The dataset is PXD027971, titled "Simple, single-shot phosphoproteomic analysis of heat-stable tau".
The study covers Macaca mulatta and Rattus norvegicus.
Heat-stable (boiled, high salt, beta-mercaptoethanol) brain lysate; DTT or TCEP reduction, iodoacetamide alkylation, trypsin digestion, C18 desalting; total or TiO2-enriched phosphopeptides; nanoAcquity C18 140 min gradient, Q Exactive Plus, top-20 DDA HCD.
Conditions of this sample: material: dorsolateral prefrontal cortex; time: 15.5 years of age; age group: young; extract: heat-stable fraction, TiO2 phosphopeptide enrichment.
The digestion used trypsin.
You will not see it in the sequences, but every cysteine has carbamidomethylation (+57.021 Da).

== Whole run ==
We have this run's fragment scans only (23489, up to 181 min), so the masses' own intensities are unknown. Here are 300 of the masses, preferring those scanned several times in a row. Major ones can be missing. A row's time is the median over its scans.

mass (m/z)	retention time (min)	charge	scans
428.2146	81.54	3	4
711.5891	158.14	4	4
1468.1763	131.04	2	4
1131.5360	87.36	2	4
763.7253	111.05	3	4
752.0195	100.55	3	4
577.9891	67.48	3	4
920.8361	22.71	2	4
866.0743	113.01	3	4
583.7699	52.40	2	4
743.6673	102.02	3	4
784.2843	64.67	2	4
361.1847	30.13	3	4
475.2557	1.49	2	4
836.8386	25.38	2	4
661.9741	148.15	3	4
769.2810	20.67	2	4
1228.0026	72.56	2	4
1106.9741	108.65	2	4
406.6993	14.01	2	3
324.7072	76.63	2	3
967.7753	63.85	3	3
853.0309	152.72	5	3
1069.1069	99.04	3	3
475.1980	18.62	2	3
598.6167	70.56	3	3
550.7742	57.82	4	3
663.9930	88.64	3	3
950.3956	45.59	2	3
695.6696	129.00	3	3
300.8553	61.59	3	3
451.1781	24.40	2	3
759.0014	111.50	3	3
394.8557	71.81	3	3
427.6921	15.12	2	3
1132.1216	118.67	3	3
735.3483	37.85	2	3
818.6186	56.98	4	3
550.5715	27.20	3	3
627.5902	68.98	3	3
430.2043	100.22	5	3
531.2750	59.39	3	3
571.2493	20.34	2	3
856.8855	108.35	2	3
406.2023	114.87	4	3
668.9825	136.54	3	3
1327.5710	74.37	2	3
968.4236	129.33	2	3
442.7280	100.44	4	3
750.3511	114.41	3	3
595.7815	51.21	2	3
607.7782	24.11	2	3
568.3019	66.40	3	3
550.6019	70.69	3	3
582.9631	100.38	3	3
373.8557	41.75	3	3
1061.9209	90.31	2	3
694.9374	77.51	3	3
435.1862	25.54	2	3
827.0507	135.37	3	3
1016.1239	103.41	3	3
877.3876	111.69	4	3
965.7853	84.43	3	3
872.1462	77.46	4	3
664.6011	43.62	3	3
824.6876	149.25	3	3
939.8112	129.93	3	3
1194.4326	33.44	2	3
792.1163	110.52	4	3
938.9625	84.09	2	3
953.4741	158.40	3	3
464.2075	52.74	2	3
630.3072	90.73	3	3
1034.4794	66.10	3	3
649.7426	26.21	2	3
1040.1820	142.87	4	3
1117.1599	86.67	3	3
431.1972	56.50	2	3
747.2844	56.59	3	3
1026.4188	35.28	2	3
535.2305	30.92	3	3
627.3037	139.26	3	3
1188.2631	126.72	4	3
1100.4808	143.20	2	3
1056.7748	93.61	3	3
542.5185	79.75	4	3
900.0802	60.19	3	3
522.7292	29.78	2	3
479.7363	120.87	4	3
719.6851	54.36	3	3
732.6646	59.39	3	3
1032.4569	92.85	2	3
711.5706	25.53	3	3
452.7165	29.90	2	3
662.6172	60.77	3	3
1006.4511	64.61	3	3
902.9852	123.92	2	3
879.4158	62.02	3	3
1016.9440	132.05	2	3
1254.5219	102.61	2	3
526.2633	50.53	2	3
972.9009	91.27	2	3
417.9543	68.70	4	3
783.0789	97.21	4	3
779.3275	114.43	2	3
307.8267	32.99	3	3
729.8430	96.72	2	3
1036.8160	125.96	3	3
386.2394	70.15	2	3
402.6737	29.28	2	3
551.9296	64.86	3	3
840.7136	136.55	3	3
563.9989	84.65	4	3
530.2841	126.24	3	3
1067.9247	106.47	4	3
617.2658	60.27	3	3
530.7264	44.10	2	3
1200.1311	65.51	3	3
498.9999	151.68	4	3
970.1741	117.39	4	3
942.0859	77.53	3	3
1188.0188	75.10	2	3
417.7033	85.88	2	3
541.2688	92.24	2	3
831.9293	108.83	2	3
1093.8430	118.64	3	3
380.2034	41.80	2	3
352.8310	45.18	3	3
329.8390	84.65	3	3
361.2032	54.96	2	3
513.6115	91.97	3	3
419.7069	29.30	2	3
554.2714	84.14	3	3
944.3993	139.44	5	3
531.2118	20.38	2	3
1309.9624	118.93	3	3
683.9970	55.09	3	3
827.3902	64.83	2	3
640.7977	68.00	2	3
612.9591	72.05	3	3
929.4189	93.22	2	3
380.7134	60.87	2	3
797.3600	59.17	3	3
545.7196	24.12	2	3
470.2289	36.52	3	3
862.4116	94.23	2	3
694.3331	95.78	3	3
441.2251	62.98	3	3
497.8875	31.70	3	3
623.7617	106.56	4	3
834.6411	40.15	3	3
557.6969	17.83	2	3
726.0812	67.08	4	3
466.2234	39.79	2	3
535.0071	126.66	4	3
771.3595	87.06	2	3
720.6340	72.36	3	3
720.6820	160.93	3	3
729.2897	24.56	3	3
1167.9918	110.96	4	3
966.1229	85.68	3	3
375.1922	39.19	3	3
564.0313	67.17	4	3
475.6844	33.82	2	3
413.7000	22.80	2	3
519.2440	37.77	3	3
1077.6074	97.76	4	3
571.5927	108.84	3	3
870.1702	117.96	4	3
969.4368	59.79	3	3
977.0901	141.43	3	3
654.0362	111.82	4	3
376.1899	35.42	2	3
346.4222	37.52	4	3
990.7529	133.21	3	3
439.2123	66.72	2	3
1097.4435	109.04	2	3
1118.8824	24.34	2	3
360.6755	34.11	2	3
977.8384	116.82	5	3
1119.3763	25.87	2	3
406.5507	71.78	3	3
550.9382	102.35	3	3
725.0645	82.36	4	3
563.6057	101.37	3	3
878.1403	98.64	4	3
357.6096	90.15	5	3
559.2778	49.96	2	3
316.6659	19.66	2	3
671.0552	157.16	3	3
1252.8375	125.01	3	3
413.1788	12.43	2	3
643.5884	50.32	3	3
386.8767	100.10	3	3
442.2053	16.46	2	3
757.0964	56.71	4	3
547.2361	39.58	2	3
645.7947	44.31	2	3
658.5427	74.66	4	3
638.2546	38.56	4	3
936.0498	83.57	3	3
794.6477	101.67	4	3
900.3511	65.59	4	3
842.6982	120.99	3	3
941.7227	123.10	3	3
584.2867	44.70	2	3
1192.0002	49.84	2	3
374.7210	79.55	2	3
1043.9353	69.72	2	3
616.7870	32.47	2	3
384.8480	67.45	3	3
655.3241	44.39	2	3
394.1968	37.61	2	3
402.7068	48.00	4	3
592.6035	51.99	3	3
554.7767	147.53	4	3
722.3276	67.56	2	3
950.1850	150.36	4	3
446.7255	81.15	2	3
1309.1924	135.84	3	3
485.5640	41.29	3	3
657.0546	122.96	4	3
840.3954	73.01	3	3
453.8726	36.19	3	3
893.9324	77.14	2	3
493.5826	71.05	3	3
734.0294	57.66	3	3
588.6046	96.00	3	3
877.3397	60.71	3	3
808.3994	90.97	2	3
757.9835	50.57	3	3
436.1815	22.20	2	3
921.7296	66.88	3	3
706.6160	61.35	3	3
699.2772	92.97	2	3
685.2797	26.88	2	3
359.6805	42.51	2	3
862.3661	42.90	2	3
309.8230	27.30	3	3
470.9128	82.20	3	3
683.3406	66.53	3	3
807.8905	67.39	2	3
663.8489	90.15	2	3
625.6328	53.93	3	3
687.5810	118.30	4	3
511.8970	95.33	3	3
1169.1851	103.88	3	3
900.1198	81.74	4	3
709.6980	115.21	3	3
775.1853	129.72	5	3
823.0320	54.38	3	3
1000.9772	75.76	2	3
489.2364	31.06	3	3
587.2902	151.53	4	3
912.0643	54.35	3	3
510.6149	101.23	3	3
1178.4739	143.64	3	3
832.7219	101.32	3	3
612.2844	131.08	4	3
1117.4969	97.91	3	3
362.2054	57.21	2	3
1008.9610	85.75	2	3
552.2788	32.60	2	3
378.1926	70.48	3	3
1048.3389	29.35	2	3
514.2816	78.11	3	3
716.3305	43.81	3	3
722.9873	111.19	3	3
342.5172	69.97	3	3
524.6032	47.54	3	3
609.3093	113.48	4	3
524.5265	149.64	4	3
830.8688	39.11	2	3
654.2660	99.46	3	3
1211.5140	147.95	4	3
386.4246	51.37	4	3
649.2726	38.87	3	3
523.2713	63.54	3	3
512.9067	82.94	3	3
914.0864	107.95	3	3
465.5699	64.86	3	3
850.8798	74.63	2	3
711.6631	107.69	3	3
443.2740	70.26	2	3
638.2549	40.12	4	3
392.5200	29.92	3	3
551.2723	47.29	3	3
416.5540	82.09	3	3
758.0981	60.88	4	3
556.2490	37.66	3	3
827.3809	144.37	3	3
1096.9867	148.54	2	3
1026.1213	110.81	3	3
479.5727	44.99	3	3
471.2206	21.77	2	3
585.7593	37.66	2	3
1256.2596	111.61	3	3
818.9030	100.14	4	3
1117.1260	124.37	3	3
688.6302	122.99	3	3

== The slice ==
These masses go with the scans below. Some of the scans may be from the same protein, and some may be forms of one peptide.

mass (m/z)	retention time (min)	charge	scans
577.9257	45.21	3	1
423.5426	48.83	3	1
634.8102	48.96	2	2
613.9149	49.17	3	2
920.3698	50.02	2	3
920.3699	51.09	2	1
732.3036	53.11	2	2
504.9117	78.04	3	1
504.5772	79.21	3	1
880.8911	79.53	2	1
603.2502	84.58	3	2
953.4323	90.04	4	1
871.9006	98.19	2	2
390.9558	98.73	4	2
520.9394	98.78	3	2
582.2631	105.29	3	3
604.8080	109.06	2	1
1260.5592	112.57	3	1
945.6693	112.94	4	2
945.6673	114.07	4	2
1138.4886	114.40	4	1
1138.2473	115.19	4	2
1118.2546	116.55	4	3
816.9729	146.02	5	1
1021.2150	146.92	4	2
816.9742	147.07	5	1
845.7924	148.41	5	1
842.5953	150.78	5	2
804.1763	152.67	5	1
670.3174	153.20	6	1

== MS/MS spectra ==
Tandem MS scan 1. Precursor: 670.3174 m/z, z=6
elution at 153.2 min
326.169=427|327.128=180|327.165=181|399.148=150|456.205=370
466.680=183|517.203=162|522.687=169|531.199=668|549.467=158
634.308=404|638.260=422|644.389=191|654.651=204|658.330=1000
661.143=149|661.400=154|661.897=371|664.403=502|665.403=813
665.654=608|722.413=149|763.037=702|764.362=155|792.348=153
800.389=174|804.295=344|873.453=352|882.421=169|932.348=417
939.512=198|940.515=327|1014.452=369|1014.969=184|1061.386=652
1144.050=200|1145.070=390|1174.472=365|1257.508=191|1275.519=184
Possible identities:
1. M(+15.99)EFHDQQELTPSAAEPLDTKEEESEKQSKPGEDLK 0.90
Protein: Microtubule-associated protein (EGK_04746, G7N8T0)
Labelled peaks:
326.169  int PLD
327.165  int PSAA
399.148  int PGED
456.205  int PSAAE
466.680  b7++
522.687  b8-NH3++
531.199  b8++
638.260  b10++
654.651  y17+++
658.330  y6
763.037  y20+++
792.348  b14-H2O++
804.295  b6
873.453  y8
882.421  y24+++
932.348  b7
1061.386  b8
1144.050  y20++
1174.472  b9
1257.508  b10-H2O
1275.519  b10

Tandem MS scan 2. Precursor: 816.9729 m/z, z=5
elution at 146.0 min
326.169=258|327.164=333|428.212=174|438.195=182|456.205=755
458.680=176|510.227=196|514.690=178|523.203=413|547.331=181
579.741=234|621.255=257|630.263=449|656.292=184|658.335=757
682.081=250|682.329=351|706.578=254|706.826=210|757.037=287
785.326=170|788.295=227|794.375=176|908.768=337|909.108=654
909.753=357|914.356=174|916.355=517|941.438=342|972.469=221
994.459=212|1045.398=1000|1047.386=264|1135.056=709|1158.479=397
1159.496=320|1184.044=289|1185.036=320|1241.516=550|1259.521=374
Possible identities:
1. MEFHDQQELTPSAAEPLDTKEEESEKQS(+79.97)KPGEDLK 0.35
2. MEFHDQQELTPSAAEPLDTKEEES(+79.97)EKQSKPGEDLK 0.15
3. MEFHDQQELTPSAAEPLDT(+79.97)KEEESEKQSKPGEDLK 0.10
4. anything else 0.40
Protein: Microtubule-associated protein (EGK_04746, G7N8T0), if the peptide is right
Labelled peaks (top candidate):
326.169  int PLD
327.164  int PSAA
456.205  int PSAAE
458.680  b7++
514.690  b8-NH3++
523.203  b8++
579.741  b9++
621.255  b10-H2O++
630.263  b10++
658.335  y6
788.295  b6
916.355  b7
941.438  y25+++
972.469  y17-H3PO4++
1045.398  b8
1135.056  y20-H3PO4++
1158.479  b9
1184.044  y20++
1241.516  b10-H2O
1259.521  b10

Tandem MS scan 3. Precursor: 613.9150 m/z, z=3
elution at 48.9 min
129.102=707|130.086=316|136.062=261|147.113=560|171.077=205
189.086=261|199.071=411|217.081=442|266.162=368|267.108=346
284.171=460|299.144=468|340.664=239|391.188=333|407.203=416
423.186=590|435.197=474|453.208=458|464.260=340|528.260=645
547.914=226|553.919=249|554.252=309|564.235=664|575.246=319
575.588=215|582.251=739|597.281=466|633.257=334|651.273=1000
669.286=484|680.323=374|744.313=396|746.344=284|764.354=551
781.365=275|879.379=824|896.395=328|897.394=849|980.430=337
Possible identities:
1. ESVHESIDTM(+15.99)S(+79.97)PM(+15.99)HK 0.99
Protein: Microtubule-associated protein (EGK_04746, G7N8T0)
Labelled peaks:
129.102  y1-H2O
130.086  y1-NH3
147.113  y1
189.086  a2
199.071  b2-H2O
217.081  b2
266.162  y2-H2O
267.108  int HE
284.171  y2
299.144  y5-H3PO4++
423.186  y7-H3PO4++
435.197  b4-H2O
453.208  b4
464.260  y4-CH4SO
528.260  y4
554.252  a5
564.235  b5-H2O
582.251  b5
597.281  y5-H3PO4
651.273  b6-H2O
669.286  b6
744.313  y6-H3PO4
764.354  b7-H2O
879.379  b8-H2O
897.394  b8
980.430  b9-H2O

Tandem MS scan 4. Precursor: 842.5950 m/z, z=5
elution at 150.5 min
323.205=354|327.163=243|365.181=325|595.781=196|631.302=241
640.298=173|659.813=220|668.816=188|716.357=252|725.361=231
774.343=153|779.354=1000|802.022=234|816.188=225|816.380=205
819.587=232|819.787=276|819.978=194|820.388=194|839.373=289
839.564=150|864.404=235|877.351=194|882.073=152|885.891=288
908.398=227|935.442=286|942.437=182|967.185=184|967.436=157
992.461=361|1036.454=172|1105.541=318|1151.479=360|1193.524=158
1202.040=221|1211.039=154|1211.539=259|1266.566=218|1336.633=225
Possible identities:
1. ES(+79.97)KPPKPADEEAGIIQTSTEHIFSEQKDQEPTTDMSK 0.45
2. ESKPPKPADEEAGIIQTS(+79.97)TEHIFSEQKDQEPTTDMSK 0.20
3. ESKPPKPADEEAGIIQTST(+79.97)EHIFSEQKDQEPTTDMSK 0.10
4. ESKPPKPADEEAGIIQT(+79.97)STEHIFSEQKDQEPTTDMSK 0.10
Protein: Microtubule-associated protein (EGK_04746, G7N8T0)
Labelled peaks (top candidate):
323.205  int KPP
327.163  b3-H3PO4
365.181  y3
595.781  b11-H3PO4++
631.302  b12-H3PO4++
640.298  y11++
659.813  b13-H3PO4++
716.357  b14-H3PO4++
779.354  y7
885.891  y15++
908.398  y8
942.437  y16++
1036.454  y9
1151.479  y10
1211.039  y21-H2O++
1211.539  y21-H2O++ isotope

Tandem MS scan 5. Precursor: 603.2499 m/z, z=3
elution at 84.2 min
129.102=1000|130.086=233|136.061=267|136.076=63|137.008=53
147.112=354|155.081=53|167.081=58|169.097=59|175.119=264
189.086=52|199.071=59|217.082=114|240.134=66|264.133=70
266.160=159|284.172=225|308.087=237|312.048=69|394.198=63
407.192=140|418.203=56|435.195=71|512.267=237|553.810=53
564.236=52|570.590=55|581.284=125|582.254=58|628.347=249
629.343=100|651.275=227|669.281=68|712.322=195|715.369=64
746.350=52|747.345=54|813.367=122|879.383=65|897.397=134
Compared with scan 3, the neutral mass is about 32.00 Da lighter. Recurring here: that scan's b2, b5, b6, b8, y1 and y2.
Possible identities:
1. ESVHESIDTMS(+79.97)PMHK 0.99
Protein: Microtubule-associated protein (EGK_04746, G7N8T0)
Labelled peaks:
129.102  y1-H2O
130.086  y1-NH3
147.112  y1
189.086  a2
199.071  b2-H2O
217.082  b2
266.160  y2-H2O
284.172  y2
407.192  y7-H3PO4++
435.195  b4-H2O
512.267  y4
564.236  b5-H2O
570.590  prec-H3PO4+++
581.284  y5-H3PO4
582.254  b5
651.275  b6-H2O
669.281  b6
712.322  y6-H3PO4
747.345  y13-H3PO4++
813.367  y7-H3PO4
879.383  b8-H2O
897.397  b8

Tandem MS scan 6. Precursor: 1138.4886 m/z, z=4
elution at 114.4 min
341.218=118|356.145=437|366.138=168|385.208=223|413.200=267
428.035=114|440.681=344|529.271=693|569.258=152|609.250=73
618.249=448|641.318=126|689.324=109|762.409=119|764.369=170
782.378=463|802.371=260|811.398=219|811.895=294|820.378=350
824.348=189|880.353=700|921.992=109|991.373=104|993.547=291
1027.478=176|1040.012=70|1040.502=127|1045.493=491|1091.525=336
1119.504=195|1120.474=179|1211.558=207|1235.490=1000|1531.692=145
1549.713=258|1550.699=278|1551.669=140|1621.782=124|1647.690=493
Possible identities:
1. EFQTGKEPQPS(+79.97)PPAQETGYSTLAQSYPSDLPEEPSS(+79.97)PQER with an M+1 precursor 0.25
2. EFQTGKEPQPSPPAQETGY(+79.97)STLAQSYPSDLPEEPSS(+79.97)PQER with an M+1 precursor 0.10
3. EFQTGKEPQPSPPAQETGYS(+79.97)TLAQSYPSDLPEEPSS(+79.97)PQER with an M+1 precursor 0.05
4. EFQTGKEPQPSPPAQET(+79.97)GYSTLAQSYPSDLPEEPSS(+79.97)PQER with an M+1 precursor 0.05
5. anything else 0.55
Protein: Microtubule-associated protein (EGK_04746, G7N8T0), if the peptide is right
Labelled peaks (top candidate):
356.145  int PEE
413.200  int PSDL
440.681  y7++
529.271  y4
569.258  y10-H3PO4++
609.250  y10-H2O++
618.249  y10++
782.378  y7-H3PO4
802.371  b7-H2O
820.378  b7
824.348  y14++
880.353  y7
1027.478  b9-H2O
1045.493  b9
1120.474  b20++
1211.558  b11-H3PO4
1235.490  y10
1549.713  y14-H3PO4
1647.690  y14

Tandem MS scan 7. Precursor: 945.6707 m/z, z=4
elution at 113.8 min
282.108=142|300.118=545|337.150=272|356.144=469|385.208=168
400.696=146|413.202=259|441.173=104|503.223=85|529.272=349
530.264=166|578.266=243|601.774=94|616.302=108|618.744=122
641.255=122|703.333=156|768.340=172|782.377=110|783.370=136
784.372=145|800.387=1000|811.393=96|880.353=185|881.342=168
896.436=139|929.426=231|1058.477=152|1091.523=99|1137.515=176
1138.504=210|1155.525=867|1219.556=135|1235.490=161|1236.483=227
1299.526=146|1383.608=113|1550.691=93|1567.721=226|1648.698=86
Possible identities:
1. EPQPS(+79.97)PPAQETGYSTLAQSYPSDLPEEPSSPQER 0.30
2. EPQPSPPAQETGYS(+79.97)TLAQSYPSDLPEEPSSPQER 0.20
3. EPQPSPPAQETGYST(+79.97)LAQSYPSDLPEEPSSPQER 0.10
4. EPQPSPPAQETGYSTLAQS(+79.97)YPSDLPEEPSSPQER 0.10
5. anything else 0.30
Protein: Microtubule-associated protein (EGK_04746, G7N8T0), if the peptide is right
Labelled peaks (top candidate):
282.108  int PSD-H2O
300.118  int PSD
337.150  b3-H2O
356.144  int PEE
400.696  y7++
413.202  int PSDL
529.272  y4
578.266  y10++
616.302  y5
703.333  y6
782.377  y7-H2O
783.370  y7-NH3
784.372  y14++
800.387  y7
929.426  y8
1058.477  y9
1137.515  y10-H2O
1138.504  y10-NH3
1155.525  y10
1299.526  b12
1550.691  y14-NH3
1567.721  y14

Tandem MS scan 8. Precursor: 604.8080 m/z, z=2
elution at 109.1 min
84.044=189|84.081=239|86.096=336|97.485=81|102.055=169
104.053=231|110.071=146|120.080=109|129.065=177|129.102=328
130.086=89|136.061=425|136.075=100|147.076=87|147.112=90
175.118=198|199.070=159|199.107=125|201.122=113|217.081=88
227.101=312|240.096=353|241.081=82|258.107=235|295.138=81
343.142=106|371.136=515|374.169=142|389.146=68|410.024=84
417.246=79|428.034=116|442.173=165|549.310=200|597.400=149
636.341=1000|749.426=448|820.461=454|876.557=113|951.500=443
Possible identities:
1. EQMAISGGFIR 0.99
Protein: Synaptosomal-associated protein 25 (SNAP25, P60877)
Labelled peaks:
84.044  E-H2O immonium
86.096  L/I immonium
102.055  a1
104.053  M immonium
120.080  F immonium
175.118  y1
201.122  int IS
240.096  b2-H2O
241.081  b2-NH3
258.107  b2
371.136  b3-H2O
389.146  b3
442.173  b4-H2O
549.310  y5
636.341  y6
749.426  y7
820.461  y8
951.500  y9

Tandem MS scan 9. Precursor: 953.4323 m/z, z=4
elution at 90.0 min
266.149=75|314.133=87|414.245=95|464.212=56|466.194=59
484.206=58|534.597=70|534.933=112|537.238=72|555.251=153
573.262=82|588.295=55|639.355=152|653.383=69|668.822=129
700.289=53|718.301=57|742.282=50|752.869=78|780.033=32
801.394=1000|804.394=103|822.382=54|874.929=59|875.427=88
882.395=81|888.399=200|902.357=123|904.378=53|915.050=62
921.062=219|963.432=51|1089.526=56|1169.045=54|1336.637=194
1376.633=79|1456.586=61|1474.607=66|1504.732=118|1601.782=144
Possible identities:
1. AGQGTSAPPEAS(+79.97)PTAAPESSTSFPPAPTSGMSHPQPAAR 0.50
2. AGQGTSAPPEASPT(+79.97)AAPESSTSFPPAPTSGMSHPQPAAR 0.05
3. anything else 0.45
Protein: UV excision repair protein RAD23 (RAD23A, G7NLC4), if the peptide is right
Labelled peaks (top candidate):
266.149  int APP
314.133  int PES
414.245  y4
534.597  y16+++
534.933  y16+++ isotope
555.251  b7-H2O
573.262  b7
639.355  y6
668.822  y13++
752.869  y15++
801.394  y16++
874.929  y17++
875.427  y17++ isotope
1169.045  y23++
1336.637  y13
1376.633  b16-H3PO4
1474.607  b16
1504.732  y15
1601.782  y16

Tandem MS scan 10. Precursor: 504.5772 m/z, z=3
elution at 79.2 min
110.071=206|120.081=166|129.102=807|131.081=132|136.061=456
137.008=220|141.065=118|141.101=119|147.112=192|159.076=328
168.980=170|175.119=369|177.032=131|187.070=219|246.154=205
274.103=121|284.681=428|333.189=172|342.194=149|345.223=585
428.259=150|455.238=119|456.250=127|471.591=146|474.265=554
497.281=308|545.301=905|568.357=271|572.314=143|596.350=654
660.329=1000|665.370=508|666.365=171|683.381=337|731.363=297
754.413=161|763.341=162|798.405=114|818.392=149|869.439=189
Possible identities:
1. SRLAS(+79.97)VSADAEVAR 0.95
Protein: Microtubule-associated protein (EGK_04746, G7N8T0)
Labelled peaks:
131.081  int SA-CO
141.065  int SA-H2O
159.076  int SA
175.119  y1
187.070  int AD
246.154  y2
274.103  int SAD
342.194  b7-H3PO4++
345.223  y3
428.259  b4
456.250  y4-H2O
474.265  y4
497.281  b5-H3PO4
545.301  y5
596.350  b6-H3PO4
660.329  y6
683.381  b7-H3PO4
731.363  y7
754.413  b8-H3PO4
763.341  b7-H2O
818.392  y8
869.439  b9-H3PO4

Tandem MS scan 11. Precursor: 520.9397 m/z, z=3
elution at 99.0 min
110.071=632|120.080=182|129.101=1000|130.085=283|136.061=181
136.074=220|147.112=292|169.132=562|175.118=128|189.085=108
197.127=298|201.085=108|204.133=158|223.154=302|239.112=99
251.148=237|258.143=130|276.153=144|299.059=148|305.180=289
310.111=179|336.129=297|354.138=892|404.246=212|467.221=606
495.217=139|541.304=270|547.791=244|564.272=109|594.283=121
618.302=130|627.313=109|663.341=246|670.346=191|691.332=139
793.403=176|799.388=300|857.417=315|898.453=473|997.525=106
Possible identities:
1. DTHIPVVEEHVTGK 0.99
Protein: Microtubule-associated protein (EGK_04746, G7N8T0)
Labelled peaks:
110.071  H immonium
129.101  y1-H2O
130.085  y1-NH3
147.112  y1
169.132  int PV-CO
189.085  a2
197.127  int PV
204.133  y2
223.154  int HI-CO
239.112  int TH
251.148  int HI
258.143  int VTG
305.180  y3
336.129  b3-H2O
354.138  b3
404.246  y4
467.221  b4
495.217  int VEEH
541.304  y5
547.791  y10++
564.272  b5
663.341  b6
670.346  y6
691.332  int PVVEEH
799.388  y7
898.453  y8
997.525  y9

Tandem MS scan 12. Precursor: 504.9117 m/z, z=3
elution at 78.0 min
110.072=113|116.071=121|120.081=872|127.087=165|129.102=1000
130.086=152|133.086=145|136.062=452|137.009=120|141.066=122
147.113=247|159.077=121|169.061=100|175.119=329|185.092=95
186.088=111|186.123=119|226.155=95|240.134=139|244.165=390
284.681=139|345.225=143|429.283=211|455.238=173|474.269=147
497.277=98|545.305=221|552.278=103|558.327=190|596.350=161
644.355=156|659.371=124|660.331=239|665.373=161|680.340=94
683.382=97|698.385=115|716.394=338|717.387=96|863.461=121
Possible identities:
1. SRLAS(+79.97)VSADAEVAR with an M+1 precursor 0.50
2. S(+79.97)RLASVSADAEVAR with an M+1 precursor 0.40
3. SRLASVS(+79.97)ADAEVAR with an M+1 precursor 0.10
Protein: Microtubule-associated protein (EGK_04746, G7N8T0)
Labelled peaks (top candidate):
175.119  y1
345.225  y3
474.269  y4
545.305  y5
596.350  b6-H3PO4
660.331  y6
683.382  b7-H3PO4
Probable second peptide in the scan: ANS(+79.97)PSLFGTEGKPK (3+, m/z 504.91): y1 147.113, b2 186.088, y2 244.165, y4 429.283, y5 558.327, y6 659.371, y7 716.394, y8 863.461

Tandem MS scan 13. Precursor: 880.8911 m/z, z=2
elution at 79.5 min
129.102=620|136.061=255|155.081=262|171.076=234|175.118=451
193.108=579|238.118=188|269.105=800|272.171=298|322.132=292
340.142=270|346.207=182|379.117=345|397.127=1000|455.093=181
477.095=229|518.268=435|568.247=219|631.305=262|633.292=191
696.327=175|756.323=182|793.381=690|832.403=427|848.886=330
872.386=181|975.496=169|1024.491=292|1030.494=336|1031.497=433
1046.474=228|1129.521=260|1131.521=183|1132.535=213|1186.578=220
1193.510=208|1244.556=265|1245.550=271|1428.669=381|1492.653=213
Possible identities:
1. HMALDM(+15.99)GNEIDTQNR 0.99
Protein: Synaptosomal-associated protein 25 (SNAP25, P60877)
Labelled peaks:
175.118  y1
269.105  b2
322.132  b3-H2O
340.142  b3
518.268  y4
568.247  b5
633.292  y5
848.886  prec-CH4SO++
872.386  prec-NH3++
1046.474  y9
1129.521  y10-CH4SO
1193.510  y10
1428.669  y13-CH4SO
1492.653  y13

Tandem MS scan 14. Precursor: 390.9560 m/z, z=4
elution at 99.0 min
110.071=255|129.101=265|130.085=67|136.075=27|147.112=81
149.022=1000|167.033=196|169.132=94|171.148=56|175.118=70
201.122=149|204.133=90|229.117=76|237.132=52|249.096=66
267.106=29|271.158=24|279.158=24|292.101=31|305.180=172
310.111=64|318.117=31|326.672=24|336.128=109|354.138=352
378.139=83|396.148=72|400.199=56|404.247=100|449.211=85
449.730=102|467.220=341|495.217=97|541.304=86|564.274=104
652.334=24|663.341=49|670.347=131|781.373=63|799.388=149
The same neutral mass as scan 11, in a different charge state and at about the same time. The peaks in common include that scan's b6, y1, y2, y3, y4, y5, y6 and y7.
Possible identities:
1. DTHIPVVEEHVTGK 0.99
Protein: Microtubule-associated protein (EGK_04746, G7N8T0)
Labelled peaks:
110.071  H immonium
129.101  y1-H2O
130.085  y1-NH3
147.112  y1
201.122  int VT
204.133  y2
229.117  int VE
237.132  int HV
249.096  int EH-H2O
267.106  int EH
271.158  y5++
305.180  y3
326.672  y6-H2O++
336.128  b3-H2O
354.138  b3
378.139  int EEH-H2O
396.148  int EEH
400.199  y7++
404.247  y4
449.211  b4-H2O
449.730  y8++
467.220  b4
495.217  int VEEH
541.304  y5
564.274  b5
652.334  y6-H2O
663.341  b6
670.347  y6
781.373  y7-H2O
799.388  y7

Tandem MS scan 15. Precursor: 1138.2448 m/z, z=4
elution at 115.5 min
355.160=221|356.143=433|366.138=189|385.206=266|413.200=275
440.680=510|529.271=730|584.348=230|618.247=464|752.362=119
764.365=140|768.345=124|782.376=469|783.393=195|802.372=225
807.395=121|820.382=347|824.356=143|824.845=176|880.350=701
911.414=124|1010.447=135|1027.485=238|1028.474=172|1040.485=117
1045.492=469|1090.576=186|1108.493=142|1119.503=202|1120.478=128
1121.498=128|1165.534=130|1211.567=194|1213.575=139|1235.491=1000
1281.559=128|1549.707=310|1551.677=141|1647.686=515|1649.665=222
Possible identities:
1. EFQTGKEPQPS(+79.97)PPAQETGYSTLAQSYPSDLPEEPSS(+79.97)PQER 0.60
2. EFQTGKEPQPS(+79.97)PPAQETGYSTLAQSYPSDLPEEPS(+79.97)SPQER 0.10
3. EFQTGKEPQPSPPAQETGY(+79.97)STLAQSYPSDLPEEPSS(+79.97)PQER 0.05
4. anything else 0.25
Protein: Microtubule-associated protein (EGK_04746, G7N8T0), if the peptide is right
Labelled peaks (top candidate):
355.160  int EPQ
356.143  int PEE
413.200  int PSDL
440.680  y7++
529.271  y4
618.247  y10++
782.376  y7-H3PO4
802.372  b7-H2O
820.382  b7
880.350  y7
911.414  y8-H3PO4
1027.485  b9-H2O
1028.474  b9-NH3
1045.492  b9
1120.478  b20++
1211.567  b11-H3PO4
1235.491  y10
1549.707  y14-H3PO4
1647.686  y14

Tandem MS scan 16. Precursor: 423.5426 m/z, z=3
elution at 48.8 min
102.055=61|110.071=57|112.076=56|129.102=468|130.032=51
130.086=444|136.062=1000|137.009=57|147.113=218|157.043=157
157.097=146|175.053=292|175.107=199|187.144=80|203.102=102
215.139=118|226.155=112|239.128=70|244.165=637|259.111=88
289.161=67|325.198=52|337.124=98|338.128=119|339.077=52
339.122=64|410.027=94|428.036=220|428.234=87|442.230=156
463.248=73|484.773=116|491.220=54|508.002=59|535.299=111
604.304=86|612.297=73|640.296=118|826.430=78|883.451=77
Possible identities:
1. TTIS(+79.97)DKEAVPK 0.99
Protein: Microtubule-associated protein (EGK_04746, G7N8T0)
Labelled peaks:
102.055  E immonium
129.102  y1-H2O
130.086  y1-NH3
147.113  y1
175.107  a2
203.102  b2
226.155  y2-H2O
244.165  y2
428.234  y8-H3PO4++
484.773  y9-H3PO4++
535.299  y10-H3PO4++

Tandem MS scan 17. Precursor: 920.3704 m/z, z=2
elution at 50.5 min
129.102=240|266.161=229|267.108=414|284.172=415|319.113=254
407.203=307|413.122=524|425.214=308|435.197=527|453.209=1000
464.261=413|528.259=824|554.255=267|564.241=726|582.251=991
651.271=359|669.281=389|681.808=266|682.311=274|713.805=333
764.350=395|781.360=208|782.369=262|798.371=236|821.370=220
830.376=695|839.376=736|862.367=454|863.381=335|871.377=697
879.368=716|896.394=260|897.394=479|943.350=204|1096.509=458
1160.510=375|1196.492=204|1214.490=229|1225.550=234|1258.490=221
Same neutral mass as scan 3, in a different charge state, but 2 min later. The peaks in common include scan 3's b4, b5, b6, b8, y2 and y4.
Possible identities:
1. ESVHESIDTM(+15.99)S(+79.97)PM(+15.99)HK 0.99
Protein: Microtubule-associated protein (EGK_04746, G7N8T0)
Labelled peaks:
129.102  y1-H2O
266.161  y2-H2O
267.108  int HE
284.172  y2
425.214  a4
435.197  b4-H2O
453.209  b4
464.261  y4-CH4SO
528.259  y4
554.255  a5
564.241  b5-H2O
582.251  b5
651.271  b6-H2O
669.281  b6
713.805  y12-H3PO4++
764.350  b7-H2O
782.369  b7
871.377  prec-H3PO4++
897.394  b8
1160.510  y10-H3PO4
1214.490  b11-H3PO4
1258.490  y10

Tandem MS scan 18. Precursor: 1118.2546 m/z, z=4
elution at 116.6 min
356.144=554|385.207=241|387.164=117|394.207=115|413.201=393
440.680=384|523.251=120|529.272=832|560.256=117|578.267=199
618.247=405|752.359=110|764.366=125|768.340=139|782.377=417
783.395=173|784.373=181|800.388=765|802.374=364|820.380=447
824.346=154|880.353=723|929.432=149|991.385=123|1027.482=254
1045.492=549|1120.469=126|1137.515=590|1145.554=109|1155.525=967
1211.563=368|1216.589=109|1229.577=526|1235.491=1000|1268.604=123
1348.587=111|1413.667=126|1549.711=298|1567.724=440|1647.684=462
Possible identities:
1. EFQTGKEPQPSPPAQETGYSTLAQSYPSDLPEEPSS(+79.97)PQER 0.45
2. EFQTGKEPQPSPPAQETGYSTLAQSYPSDLPEEPS(+79.97)SPQER 0.15
3. anything else 0.40
Protein: Microtubule-associated protein (EGK_04746, G7N8T0), if the peptide is right
Labelled peaks (top candidate):
356.144  int PEE
387.164  b3-H2O
394.207  int PPAQ
413.201  int PSDL
440.680  y7++
523.251  b9++
529.272  y4
618.247  y10++
782.377  y7-H3PO4
802.374  b7-H2O
820.380  b7
824.346  y14++
880.353  y7
991.385  y8-H2O
1027.482  b9-H2O
1045.492  b9
1137.515  y10-H3PO4
1211.563  b11-H2O
1229.577  b11
1235.491  y10
1549.711  y14-H3PO4
1647.684  y14

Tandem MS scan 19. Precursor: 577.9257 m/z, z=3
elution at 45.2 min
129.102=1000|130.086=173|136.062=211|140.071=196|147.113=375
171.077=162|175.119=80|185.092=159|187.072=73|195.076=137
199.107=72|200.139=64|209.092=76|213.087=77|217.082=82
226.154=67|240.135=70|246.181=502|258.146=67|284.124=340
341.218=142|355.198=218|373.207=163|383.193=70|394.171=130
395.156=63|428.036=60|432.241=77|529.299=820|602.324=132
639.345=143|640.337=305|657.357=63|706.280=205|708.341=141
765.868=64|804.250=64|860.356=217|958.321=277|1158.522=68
Possible identities:
1. ETGTEHS(+79.97)PGVQPADVK 0.65
2. ET(+79.97)GTEHSPGVQPADVK 0.10
3. ETGT(+79.97)EHSPGVQPADVK 0.10
Protein: Mth938 domain-containing protein (EGK_06711, A0A8J8YAY0)
Labelled peaks (top candidate):
129.102  y1-H2O
130.086  y1-NH3
147.113  y1
213.087  b2-H2O
246.181  y2
284.124  int PAD
383.193  int PADV
432.241  y4
529.299  y5
639.345  y6-H2O
657.357  y6
804.250  b7-H2O
958.321  b9-H2O

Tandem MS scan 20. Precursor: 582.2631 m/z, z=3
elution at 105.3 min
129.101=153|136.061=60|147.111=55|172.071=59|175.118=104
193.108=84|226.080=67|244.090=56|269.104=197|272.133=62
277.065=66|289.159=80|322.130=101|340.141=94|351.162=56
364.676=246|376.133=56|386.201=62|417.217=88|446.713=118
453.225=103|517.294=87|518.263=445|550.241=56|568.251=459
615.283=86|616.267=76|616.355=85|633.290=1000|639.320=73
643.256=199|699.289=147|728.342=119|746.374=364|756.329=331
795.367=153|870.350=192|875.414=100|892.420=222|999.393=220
Compared with scan 13, this peptide measures about 16.00 Da lighter. The peaks in common include that scan's b2, b3, b5, y1, y4 and y5.
Possible identities:
1. HMALDMGNEIDTQNR 0.99
Protein: Synaptosomal-associated protein 25 (SNAP25, P60877)
Labelled peaks:
172.071  int GN
175.118  y1
226.080  int NE-H2O
244.090  int NE
269.104  b2
272.133  y2-NH3
289.159  y2
322.130  b3-H2O
340.141  b3
417.217  y3
453.225  b4
518.263  y4
550.241  b5-H2O
568.251  b5
615.283  y5-H2O
616.267  y5-NH3
633.290  y5
699.289  b6
746.374  y6
870.350  b8
875.414  y7
999.393  b9

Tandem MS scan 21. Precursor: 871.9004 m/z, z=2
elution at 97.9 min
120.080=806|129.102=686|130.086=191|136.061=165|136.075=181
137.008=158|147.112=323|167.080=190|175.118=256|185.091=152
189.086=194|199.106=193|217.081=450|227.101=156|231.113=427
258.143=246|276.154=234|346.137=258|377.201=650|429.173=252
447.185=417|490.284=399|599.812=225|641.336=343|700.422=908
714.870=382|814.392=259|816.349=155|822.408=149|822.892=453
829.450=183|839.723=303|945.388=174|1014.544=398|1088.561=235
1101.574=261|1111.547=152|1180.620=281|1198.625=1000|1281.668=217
Possible identities:
1. DTFT(+79.97)PSGQEPILTEK 0.99
Protein: Microtubule-associated protein (EGK_04746, G7N8T0)
Labelled peaks:
120.080  F immonium
129.102  y1-H2O
130.086  y1-NH3
147.112  y1
167.080  int PS-H2O
185.091  int PS
189.086  a2
199.106  int EP-CO
217.081  b2
227.101  int EP
258.143  y2-H2O
276.154  y2
346.137  b3-H2O
377.201  y3
447.185  b4-H3PO4
490.284  y4
599.812  y11++
641.336  y12-H3PO4++
700.422  y6
714.870  y13-H3PO4++
816.349  b8-H3PO4
945.388  b9-H3PO4
1014.544  y9
1101.574  y10
1180.620  y11-H2O
1198.625  y11
1281.668  y12-H3PO4

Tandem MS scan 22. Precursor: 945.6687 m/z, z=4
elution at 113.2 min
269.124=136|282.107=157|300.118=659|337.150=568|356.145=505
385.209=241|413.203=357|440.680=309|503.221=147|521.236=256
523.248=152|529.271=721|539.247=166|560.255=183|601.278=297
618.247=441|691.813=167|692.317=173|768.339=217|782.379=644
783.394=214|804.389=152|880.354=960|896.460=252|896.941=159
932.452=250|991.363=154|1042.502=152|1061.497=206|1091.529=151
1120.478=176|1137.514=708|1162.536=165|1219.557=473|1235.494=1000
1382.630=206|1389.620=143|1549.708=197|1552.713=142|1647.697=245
Possible identities:
1. EPQPSPPAQETGYSTLAQSYPSDLPEEPSS(+79.97)PQER 0.75
2. EPQPSPPAQETGYSTLAQSYPSDLPEEPS(+79.97)SPQER 0.15
Protein: Microtubule-associated protein (EGK_04746, G7N8T0)
Labelled peaks (top candidate):
282.107  int PSD-H2O
300.118  int PSD
337.150  b3-H2O
356.145  int PEE
413.203  int PSDL
440.680  y7++
521.236  b5-H2O
523.248  int PPAQE
529.271  y4
539.247  b5
618.247  y10++
782.379  y7-H3PO4
804.389  b8
880.354  y7
932.452  b9
1061.497  b10
1137.514  y10-H3PO4
1162.536  b11
1219.557  b12
1235.494  y10
1382.630  b13
1549.708  y14-H3PO4
1552.713  b15-H2O
1647.697  y14

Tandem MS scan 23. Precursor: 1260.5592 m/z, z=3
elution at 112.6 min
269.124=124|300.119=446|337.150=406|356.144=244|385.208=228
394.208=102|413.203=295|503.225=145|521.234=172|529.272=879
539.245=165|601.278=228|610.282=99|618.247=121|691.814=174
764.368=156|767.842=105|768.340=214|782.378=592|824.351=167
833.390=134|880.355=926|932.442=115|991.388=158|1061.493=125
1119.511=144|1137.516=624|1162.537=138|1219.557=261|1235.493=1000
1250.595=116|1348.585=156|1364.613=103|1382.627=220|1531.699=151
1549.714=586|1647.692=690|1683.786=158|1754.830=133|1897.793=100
Possible identities:
1. EPQPSPPAQETGYSTLAQSYPSDLPEEPSS(+79.97)PQER 0.75
2. EPQPSPPAQETGYSTLAQSYPSDLPEEPS(+79.97)SPQER 0.15
Protein: Microtubule-associated protein (EGK_04746, G7N8T0)
Labelled peaks (top candidate):
300.119  int PSD
337.150  b3-H2O
356.144  int PEE
394.208  int PPAQ
413.203  int PSDL
521.234  b5-H2O
529.272  y4
539.245  b5
618.247  y10++
782.378  y7-H3PO4
824.351  y14++
880.355  y7
932.442  b9
991.388  y8-H2O
1061.493  b10
1137.516  y10-H3PO4
1162.537  b11
1219.557  b12
1235.493  y10
1250.595  y11-H3PO4
1348.585  y11
1364.613  b13-H2O
1382.627  b13
1549.714  y14-H3PO4
1647.692  y14
1683.786  b16
1754.830  b17
1897.793  y16

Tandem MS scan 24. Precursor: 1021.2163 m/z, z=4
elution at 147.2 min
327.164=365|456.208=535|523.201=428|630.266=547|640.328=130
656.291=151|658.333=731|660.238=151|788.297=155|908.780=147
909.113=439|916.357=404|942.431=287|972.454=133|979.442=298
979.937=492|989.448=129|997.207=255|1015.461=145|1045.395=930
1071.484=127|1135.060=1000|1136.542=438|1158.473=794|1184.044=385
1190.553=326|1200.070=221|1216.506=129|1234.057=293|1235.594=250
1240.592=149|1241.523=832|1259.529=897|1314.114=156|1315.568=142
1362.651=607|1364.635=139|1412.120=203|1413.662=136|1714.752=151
Possible identities:
1. MEFHDQQELTPSAAEPLDTKEEESEKQS(+79.97)KPGEDLK with an M+1 precursor 0.55
2. MEFHDQQELTPSAAEPLDTKEEES(+79.97)EKQSKPGEDLK with an M+1 precursor 0.20
3. MEFHDQQELTPSAAEPLDT(+79.97)KEEESEKQSKPGEDLK with an M+1 precursor 0.15
Protein: Microtubule-associated protein (EGK_04746, G7N8T0)
Labelled peaks (top candidate):
327.164  int PSAA
456.208  int PSAAE
523.201  b8++
630.266  b10++
640.328  y6-H2O
658.333  y6
660.238  b5
788.297  b6
916.357  b7
1045.395  b8
1135.060  y20-H3PO4++
1158.473  b9
1184.044  y20++
1241.523  b10-H2O
1259.529  b10
1314.114  y24-H3PO4++
1362.651  y25-H3PO4++

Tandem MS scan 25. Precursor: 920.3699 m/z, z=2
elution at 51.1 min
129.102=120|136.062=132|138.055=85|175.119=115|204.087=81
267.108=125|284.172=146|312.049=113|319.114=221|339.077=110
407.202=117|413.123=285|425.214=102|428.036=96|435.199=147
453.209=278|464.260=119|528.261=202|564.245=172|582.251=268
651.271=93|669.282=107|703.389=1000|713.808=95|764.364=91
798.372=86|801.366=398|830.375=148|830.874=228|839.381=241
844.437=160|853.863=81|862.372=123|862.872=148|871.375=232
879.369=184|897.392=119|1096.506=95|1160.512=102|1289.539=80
The same precursor as scan 17. Shared peaks include that scan's b4, b5, b6, b8, y2 and y4.
Possible identities:
1. ESVHESIDTM(+15.99)S(+79.97)PM(+15.99)HK 0.98
Protein: Microtubule-associated protein (EGK_04746, G7N8T0)
Labelled peaks:
129.102  y1-H2O
284.172  y2
425.214  a4
435.199  b4-H2O
453.209  b4
464.260  y4-CH4SO
528.261  y4
564.245  b5-H2O
582.251  b5
651.271  b6-H2O
669.282  b6
713.808  y12-H3PO4++
764.364  b7-H2O
871.375  prec-H3PO4++
897.392  b8
1160.512  y10-H3PO4
1289.539  y11-H3PO4

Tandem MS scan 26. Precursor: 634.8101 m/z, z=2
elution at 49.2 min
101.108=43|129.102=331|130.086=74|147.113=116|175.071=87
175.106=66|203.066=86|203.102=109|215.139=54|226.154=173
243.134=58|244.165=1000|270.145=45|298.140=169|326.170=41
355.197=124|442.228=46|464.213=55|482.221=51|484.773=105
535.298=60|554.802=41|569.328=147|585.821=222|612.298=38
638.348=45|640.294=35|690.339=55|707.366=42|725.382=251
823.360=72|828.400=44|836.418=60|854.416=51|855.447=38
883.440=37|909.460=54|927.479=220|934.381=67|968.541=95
The same neutral mass as scan 16, in a different charge state and at about the same time. The peaks in common include scan 16's b2, y1 and y2.
Possible identities:
1. TTIS(+79.97)DKEAVPK 0.99
Protein: Microtubule-associated protein (EGK_04746, G7N8T0)
Labelled peaks:
101.108  K immonium
129.102  y1-H2O
130.086  y1-NH3
147.113  y1
175.106  a2
203.102  b2
215.139  int TI
226.154  y2-H2O
244.165  y2
484.773  y9-H3PO4++
535.298  y10-H3PO4++
585.821  prec-H3PO4++
828.400  b8-H3PO4
855.447  y8-H3PO4
927.479  b9-H3PO4
968.541  y9-H3PO4

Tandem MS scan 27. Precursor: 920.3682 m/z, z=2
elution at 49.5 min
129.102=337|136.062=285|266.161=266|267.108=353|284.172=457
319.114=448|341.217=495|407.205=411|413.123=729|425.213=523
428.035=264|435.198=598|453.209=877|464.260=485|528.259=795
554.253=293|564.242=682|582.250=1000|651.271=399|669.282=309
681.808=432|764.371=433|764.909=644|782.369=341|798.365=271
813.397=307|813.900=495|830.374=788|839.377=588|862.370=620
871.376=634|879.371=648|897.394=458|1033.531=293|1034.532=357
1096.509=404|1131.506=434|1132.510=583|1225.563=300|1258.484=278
Same neutral mass as scan 3, at another charge. The peaks in common include that scan's b4, b5, b6, b8, y2 and y4.
Possible identities:
1. ESVHESIDTM(+15.99)S(+79.97)PM(+15.99)HK 0.98
Protein: Microtubule-associated protein (EGK_04746, G7N8T0)
Labelled peaks:
129.102  y1-H2O
266.161  y2-H2O
267.108  int HE
284.172  y2
425.213  a4
435.198  b4-H2O
453.209  b4
464.260  y4-CH4SO
528.259  y4
554.253  a5
564.242  b5-H2O
582.250  b5
651.271  b6-H2O
669.282  b6
782.369  b7
871.376  prec-H3PO4++
897.394  b8
1258.484  y10

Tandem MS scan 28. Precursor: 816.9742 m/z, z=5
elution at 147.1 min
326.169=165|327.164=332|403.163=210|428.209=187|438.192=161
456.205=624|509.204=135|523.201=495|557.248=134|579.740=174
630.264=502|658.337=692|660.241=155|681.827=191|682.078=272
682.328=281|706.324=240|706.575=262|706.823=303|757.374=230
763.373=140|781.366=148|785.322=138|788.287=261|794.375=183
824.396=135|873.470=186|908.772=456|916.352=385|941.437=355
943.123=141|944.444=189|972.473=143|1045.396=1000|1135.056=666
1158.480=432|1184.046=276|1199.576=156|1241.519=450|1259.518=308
Possible identities:
1. MEFHDQQELTPSAAEPLDTKEEES(+79.97)EKQSKPGEDLK 0.50
2. MEFHDQQELTPSAAEPLDT(+79.97)KEEESEKQSKPGEDLK 0.20
3. MEFHDQQELTPSAAEPLDTKEEESEKQS(+79.97)KPGEDLK 0.20
Protein: Microtubule-associated protein (EGK_04746, G7N8T0)
Labelled peaks (top candidate):
326.169  int PLD
327.164  int PSAA
456.205  int PSAAE
509.204  int HDQQ
523.201  b8++
579.740  b9++
630.264  b10++
658.337  y6
660.241  b5
788.287  b6
873.470  y8
916.352  b7
941.437  y25+++
972.473  y17-H3PO4++
1045.396  b8
1135.056  y20-H3PO4++
1158.480  b9
1184.046  y20++
1199.576  y21-H3PO4++
1241.519  b10-H2O
1259.518  b10

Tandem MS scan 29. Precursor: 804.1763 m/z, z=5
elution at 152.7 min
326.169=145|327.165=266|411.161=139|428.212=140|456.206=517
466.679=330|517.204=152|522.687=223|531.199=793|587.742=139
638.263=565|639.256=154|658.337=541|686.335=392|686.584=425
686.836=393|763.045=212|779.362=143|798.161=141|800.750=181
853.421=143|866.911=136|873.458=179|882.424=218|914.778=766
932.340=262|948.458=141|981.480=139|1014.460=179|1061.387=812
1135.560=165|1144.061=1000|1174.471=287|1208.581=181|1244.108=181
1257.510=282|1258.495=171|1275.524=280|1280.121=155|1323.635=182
Same neutral mass as scan 1, in a different charge state. Shared peaks include that scan's b9, b10, b10++, y6, y8, y20++, y20+++ and y24+++.
Possible identities:
1. M(+15.99)EFHDQQELTPSAAEPLDTKEEESEKQSKPGEDLK 0.90
Protein: Microtubule-associated protein (EGK_04746, G7N8T0)
Labelled peaks:
326.169  int PLD
327.165  int PSAA
456.206  int PSAAE
466.679  b7++
522.687  b8-NH3++
531.199  b8++
587.742  b9++
638.263  b10++
658.337  y6
763.045  y20+++
853.421  y23+++
866.911  y15++
873.458  y8
882.424  y24+++
914.778  y25+++
948.458  y26+++
981.480  y17++
1061.387  b8
1135.560  y20-NH3++
1144.061  y20++
1174.471  b9
1208.581  y21++
1244.108  y22++
1257.510  b10-H2O
1258.495  b10-NH3
1275.524  b10

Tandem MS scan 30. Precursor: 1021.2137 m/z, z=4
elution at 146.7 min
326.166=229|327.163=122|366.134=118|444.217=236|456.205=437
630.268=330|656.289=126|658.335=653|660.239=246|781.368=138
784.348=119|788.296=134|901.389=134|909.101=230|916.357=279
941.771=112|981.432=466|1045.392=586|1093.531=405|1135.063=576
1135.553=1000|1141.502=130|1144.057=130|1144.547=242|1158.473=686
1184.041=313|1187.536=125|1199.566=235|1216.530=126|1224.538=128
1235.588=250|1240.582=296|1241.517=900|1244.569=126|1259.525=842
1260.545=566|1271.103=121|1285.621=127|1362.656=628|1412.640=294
Possible identities:
1. MEFHDQQELTPSAAEPLDTKEEESEKQS(+79.97)KPGEDLK with an M+1 precursor 0.50
2. MEFHDQQELTPSAAEPLDTKEEES(+79.97)EKQSKPGEDLK with an M+1 precursor 0.25
3. MEFHDQQELTPSAAEPLDT(+79.97)KEEESEKQSKPGEDLK with an M+1 precursor 0.10
Protein: Microtubule-associated protein (EGK_04746, G7N8T0)
Labelled peaks (top candidate):
326.166  int PLD
327.163  int PSAA
456.205  int PSAAE
630.268  b10++
658.335  y6
660.239  b5
784.348  b14-H2O++
788.296  b6
916.357  b7
1045.392  b8
1135.063  y20-H3PO4++
1158.473  b9
1184.041  y20++
1199.566  y21-H3PO4++
1241.517  b10-H2O
1259.525  b10
1362.656  y25-H3PO4++

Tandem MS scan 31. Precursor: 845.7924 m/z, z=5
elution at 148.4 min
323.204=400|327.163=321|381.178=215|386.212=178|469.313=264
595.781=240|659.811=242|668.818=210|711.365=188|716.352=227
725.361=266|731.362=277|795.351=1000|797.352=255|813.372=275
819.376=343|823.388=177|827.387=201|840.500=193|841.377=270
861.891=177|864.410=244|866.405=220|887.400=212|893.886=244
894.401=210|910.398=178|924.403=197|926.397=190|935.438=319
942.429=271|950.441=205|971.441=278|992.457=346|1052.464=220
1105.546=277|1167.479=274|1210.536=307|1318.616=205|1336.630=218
Possible identities:
1. ESKPPKPADEEAGIIQTS(+79.97)TEHIFSEQKDQEPTTDM(+15.99)SK 0.30
2. ES(+79.97)KPPKPADEEAGIIQTSTEHIFSEQKDQEPTTDM(+15.99)SK 0.20
3. ESKPPKPADEEAGIIQT(+79.97)STEHIFSEQKDQEPTTDM(+15.99)SK 0.15
4. ESKPPKPADEEAGIIQTST(+79.97)EHIFSEQKDQEPTTDM(+15.99)SK 0.15
5. anything else 0.20
Protein: Microtubule-associated protein (EGK_04746, G7N8T0)
Labelled peaks (top candidate):
323.204  int KPP
327.163  b3-H2O
381.178  y3
595.781  b11-H2O++
659.811  b13-H2O++
668.818  b13++
716.352  b14-H2O++
725.361  b14++
795.351  y7
861.891  y15-CH4SO++
893.886  y15++
924.403  y8
971.441  b18-NH3++
1167.479  y10
1318.616  b13-H2O
1336.630  b13

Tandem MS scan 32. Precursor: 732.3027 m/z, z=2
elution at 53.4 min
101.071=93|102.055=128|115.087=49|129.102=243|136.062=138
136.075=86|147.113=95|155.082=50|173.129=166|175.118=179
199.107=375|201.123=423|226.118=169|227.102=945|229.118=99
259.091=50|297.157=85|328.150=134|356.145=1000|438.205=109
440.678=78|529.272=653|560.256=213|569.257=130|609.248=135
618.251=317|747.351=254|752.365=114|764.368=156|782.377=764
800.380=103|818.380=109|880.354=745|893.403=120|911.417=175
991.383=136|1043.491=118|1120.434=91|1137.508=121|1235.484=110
Possible identities:
1. DLPEEPSS(+79.97)PQER 0.70
2. DLPEEPS(+79.97)SPQER 0.15
Protein: Microtubule-associated protein (EGK_04746, G7N8T0)
Labelled peaks (top candidate):
101.071  Q immonium
102.055  E immonium
175.118  y1
199.107  int PE-CO
201.123  a2
226.118  int PQ
227.102  int PE
229.118  b2
259.091  int EE
356.145  int PEE
440.678  y7++
529.272  y4
569.257  y10-H3PO4++
609.248  y10-H2O++
618.251  y10++
782.377  y7-H3PO4
880.354  y7
911.417  y8-H3PO4
991.383  y8-H2O
1120.434  y9-H2O
1137.508  y10-H3PO4
1235.484  y10

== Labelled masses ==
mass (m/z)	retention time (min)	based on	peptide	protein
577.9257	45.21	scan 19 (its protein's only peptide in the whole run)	ETGTEHS(+79.97)PGVQPADVK (site uncertain)	Mth938 domain-containing protein (A0A8J8YAY0) (rests on one peptide)
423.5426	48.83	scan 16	TTIS(+79.97)DKEAVPK	Microtubule-associated protein (G7N8T0)
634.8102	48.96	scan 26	TTIS(+79.97)DKEAVPK	Microtubule-associated protein (G7N8T0)
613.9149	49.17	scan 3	ESVHESIDTM(+15.99)S(+79.97)PM(+15.99)HK	Microtubule-associated protein (G7N8T0)
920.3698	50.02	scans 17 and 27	ESVHESIDTM(+15.99)S(+79.97)PM(+15.99)HK	Microtubule-associated protein (G7N8T0)
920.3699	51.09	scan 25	ESVHESIDTM(+15.99)S(+79.97)PM(+15.99)HK	Microtubule-associated protein (G7N8T0)
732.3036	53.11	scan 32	DLPEEPSS(+79.97)PQER (site uncertain)	Microtubule-associated protein (G7N8T0)
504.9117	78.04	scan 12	SRLAS(+79.97)VSADAEVAR with an M+1 precursor (site uncertain)	Microtubule-associated protein (G7N8T0)
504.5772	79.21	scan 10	SRLAS(+79.97)VSADAEVAR	Microtubule-associated protein (G7N8T0)
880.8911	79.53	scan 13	HMALDM(+15.99)GNEIDTQNR	SNAP25
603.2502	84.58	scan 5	ESVHESIDTMS(+79.97)PMHK	Microtubule-associated protein (G7N8T0)
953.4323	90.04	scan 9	AGQGTSAPPEAS(+79.97)PTAAPESSTSFPPAPTSGMSHPQPAAR (uncertain)	RAD23A, if the peptide is right
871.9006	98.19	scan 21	DTFT(+79.97)PSGQEPILTEK	Microtubule-associated protein (G7N8T0)
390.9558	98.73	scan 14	DTHIPVVEEHVTGK	Microtubule-associated protein (G7N8T0)
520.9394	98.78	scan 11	DTHIPVVEEHVTGK	Microtubule-associated protein (G7N8T0)
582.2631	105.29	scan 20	HMALDMGNEIDTQNR	SNAP25
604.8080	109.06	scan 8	EQMAISGGFIR	SNAP25
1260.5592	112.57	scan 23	EPQPSPPAQETGYSTLAQSYPSDLPEEPSS(+79.97)PQER (site uncertain)	Microtubule-associated protein (G7N8T0)
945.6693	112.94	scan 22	EPQPSPPAQETGYSTLAQSYPSDLPEEPSS(+79.97)PQER (site uncertain)	Microtubule-associated protein (G7N8T0)
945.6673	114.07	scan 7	EPQPS(+79.97)PPAQETGYSTLAQSYPSDLPEEPSSPQER (only a guess)	Microtubule-associated protein (G7N8T0), if the peptide is right
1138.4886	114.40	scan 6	EFQTGKEPQPS(+79.97)PPAQETGYSTLAQSYPSDLPEEPSS(+79.97)PQER with an M+1 precursor (only a guess)	Microtubule-associated protein (G7N8T0), if the peptide is right
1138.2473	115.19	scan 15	EFQTGKEPQPS(+79.97)PPAQETGYSTLAQSYPSDLPEEPSS(+79.97)PQER (uncertain)	Microtubule-associated protein (G7N8T0), if the peptide is right
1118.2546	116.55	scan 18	EFQTGKEPQPSPPAQETGYSTLAQSYPSDLPEEPSS(+79.97)PQER (only a guess)	Microtubule-associated protein (G7N8T0), if the peptide is right
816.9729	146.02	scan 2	MEFHDQQELTPSAAEPLDTKEEESEKQS(+79.97)KPGEDLK (only a guess)	Microtubule-associated protein (G7N8T0), if the peptide is right
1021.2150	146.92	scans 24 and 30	MEFHDQQELTPSAAEPLDTKEEESEKQS(+79.97)KPGEDLK with an M+1 precursor (site uncertain)	Microtubule-associated protein (G7N8T0)
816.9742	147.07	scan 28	MEFHDQQELTPSAAEPLDTKEEES(+79.97)EKQSKPGEDLK (site uncertain)	Microtubule-associated protein (G7N8T0)
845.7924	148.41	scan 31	ESKPPKPADEEAGIIQTS(+79.97)TEHIFSEQKDQEPTTDM(+15.99)SK (site uncertain)	Microtubule-associated protein (G7N8T0)
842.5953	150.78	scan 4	ES(+79.97)KPPKPADEEAGIIQTSTEHIFSEQKDQEPTTDMSK (site uncertain)	Microtubule-associated protein (G7N8T0)
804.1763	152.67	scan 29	M(+15.99)EFHDQQELTPSAAEPLDTKEEESEKQSKPGEDLK	Microtubule-associated protein (G7N8T0)
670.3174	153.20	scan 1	M(+15.99)EFHDQQELTPSAAEPLDTKEEESEKQSKPGEDLK	Microtubule-associated protein (G7N8T0)

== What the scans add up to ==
- Scans 1, 3, 4, 5, 10, 11, 12, 14, 16, 17, 21, 22, 23, 24, 25, 26, 27, 28, 29, 30, 31 and 32: 9 peptides of Microtubule-associated protein (EGK_04746, G7N8T0). These scans cover residues 159-193, 393-406, 424-438, 448-495, 600-614, 625-658 and 817-830 of its 1827 residues. Scans 2, 6, 7, 15 and 18 may belong here too.
- Scans 8, 13 and 20: 2 peptides of Synaptosomal-associated protein 25 (SNAP25, P60877). These scans cover residues 125-135 and 162-176 of its 206 residues.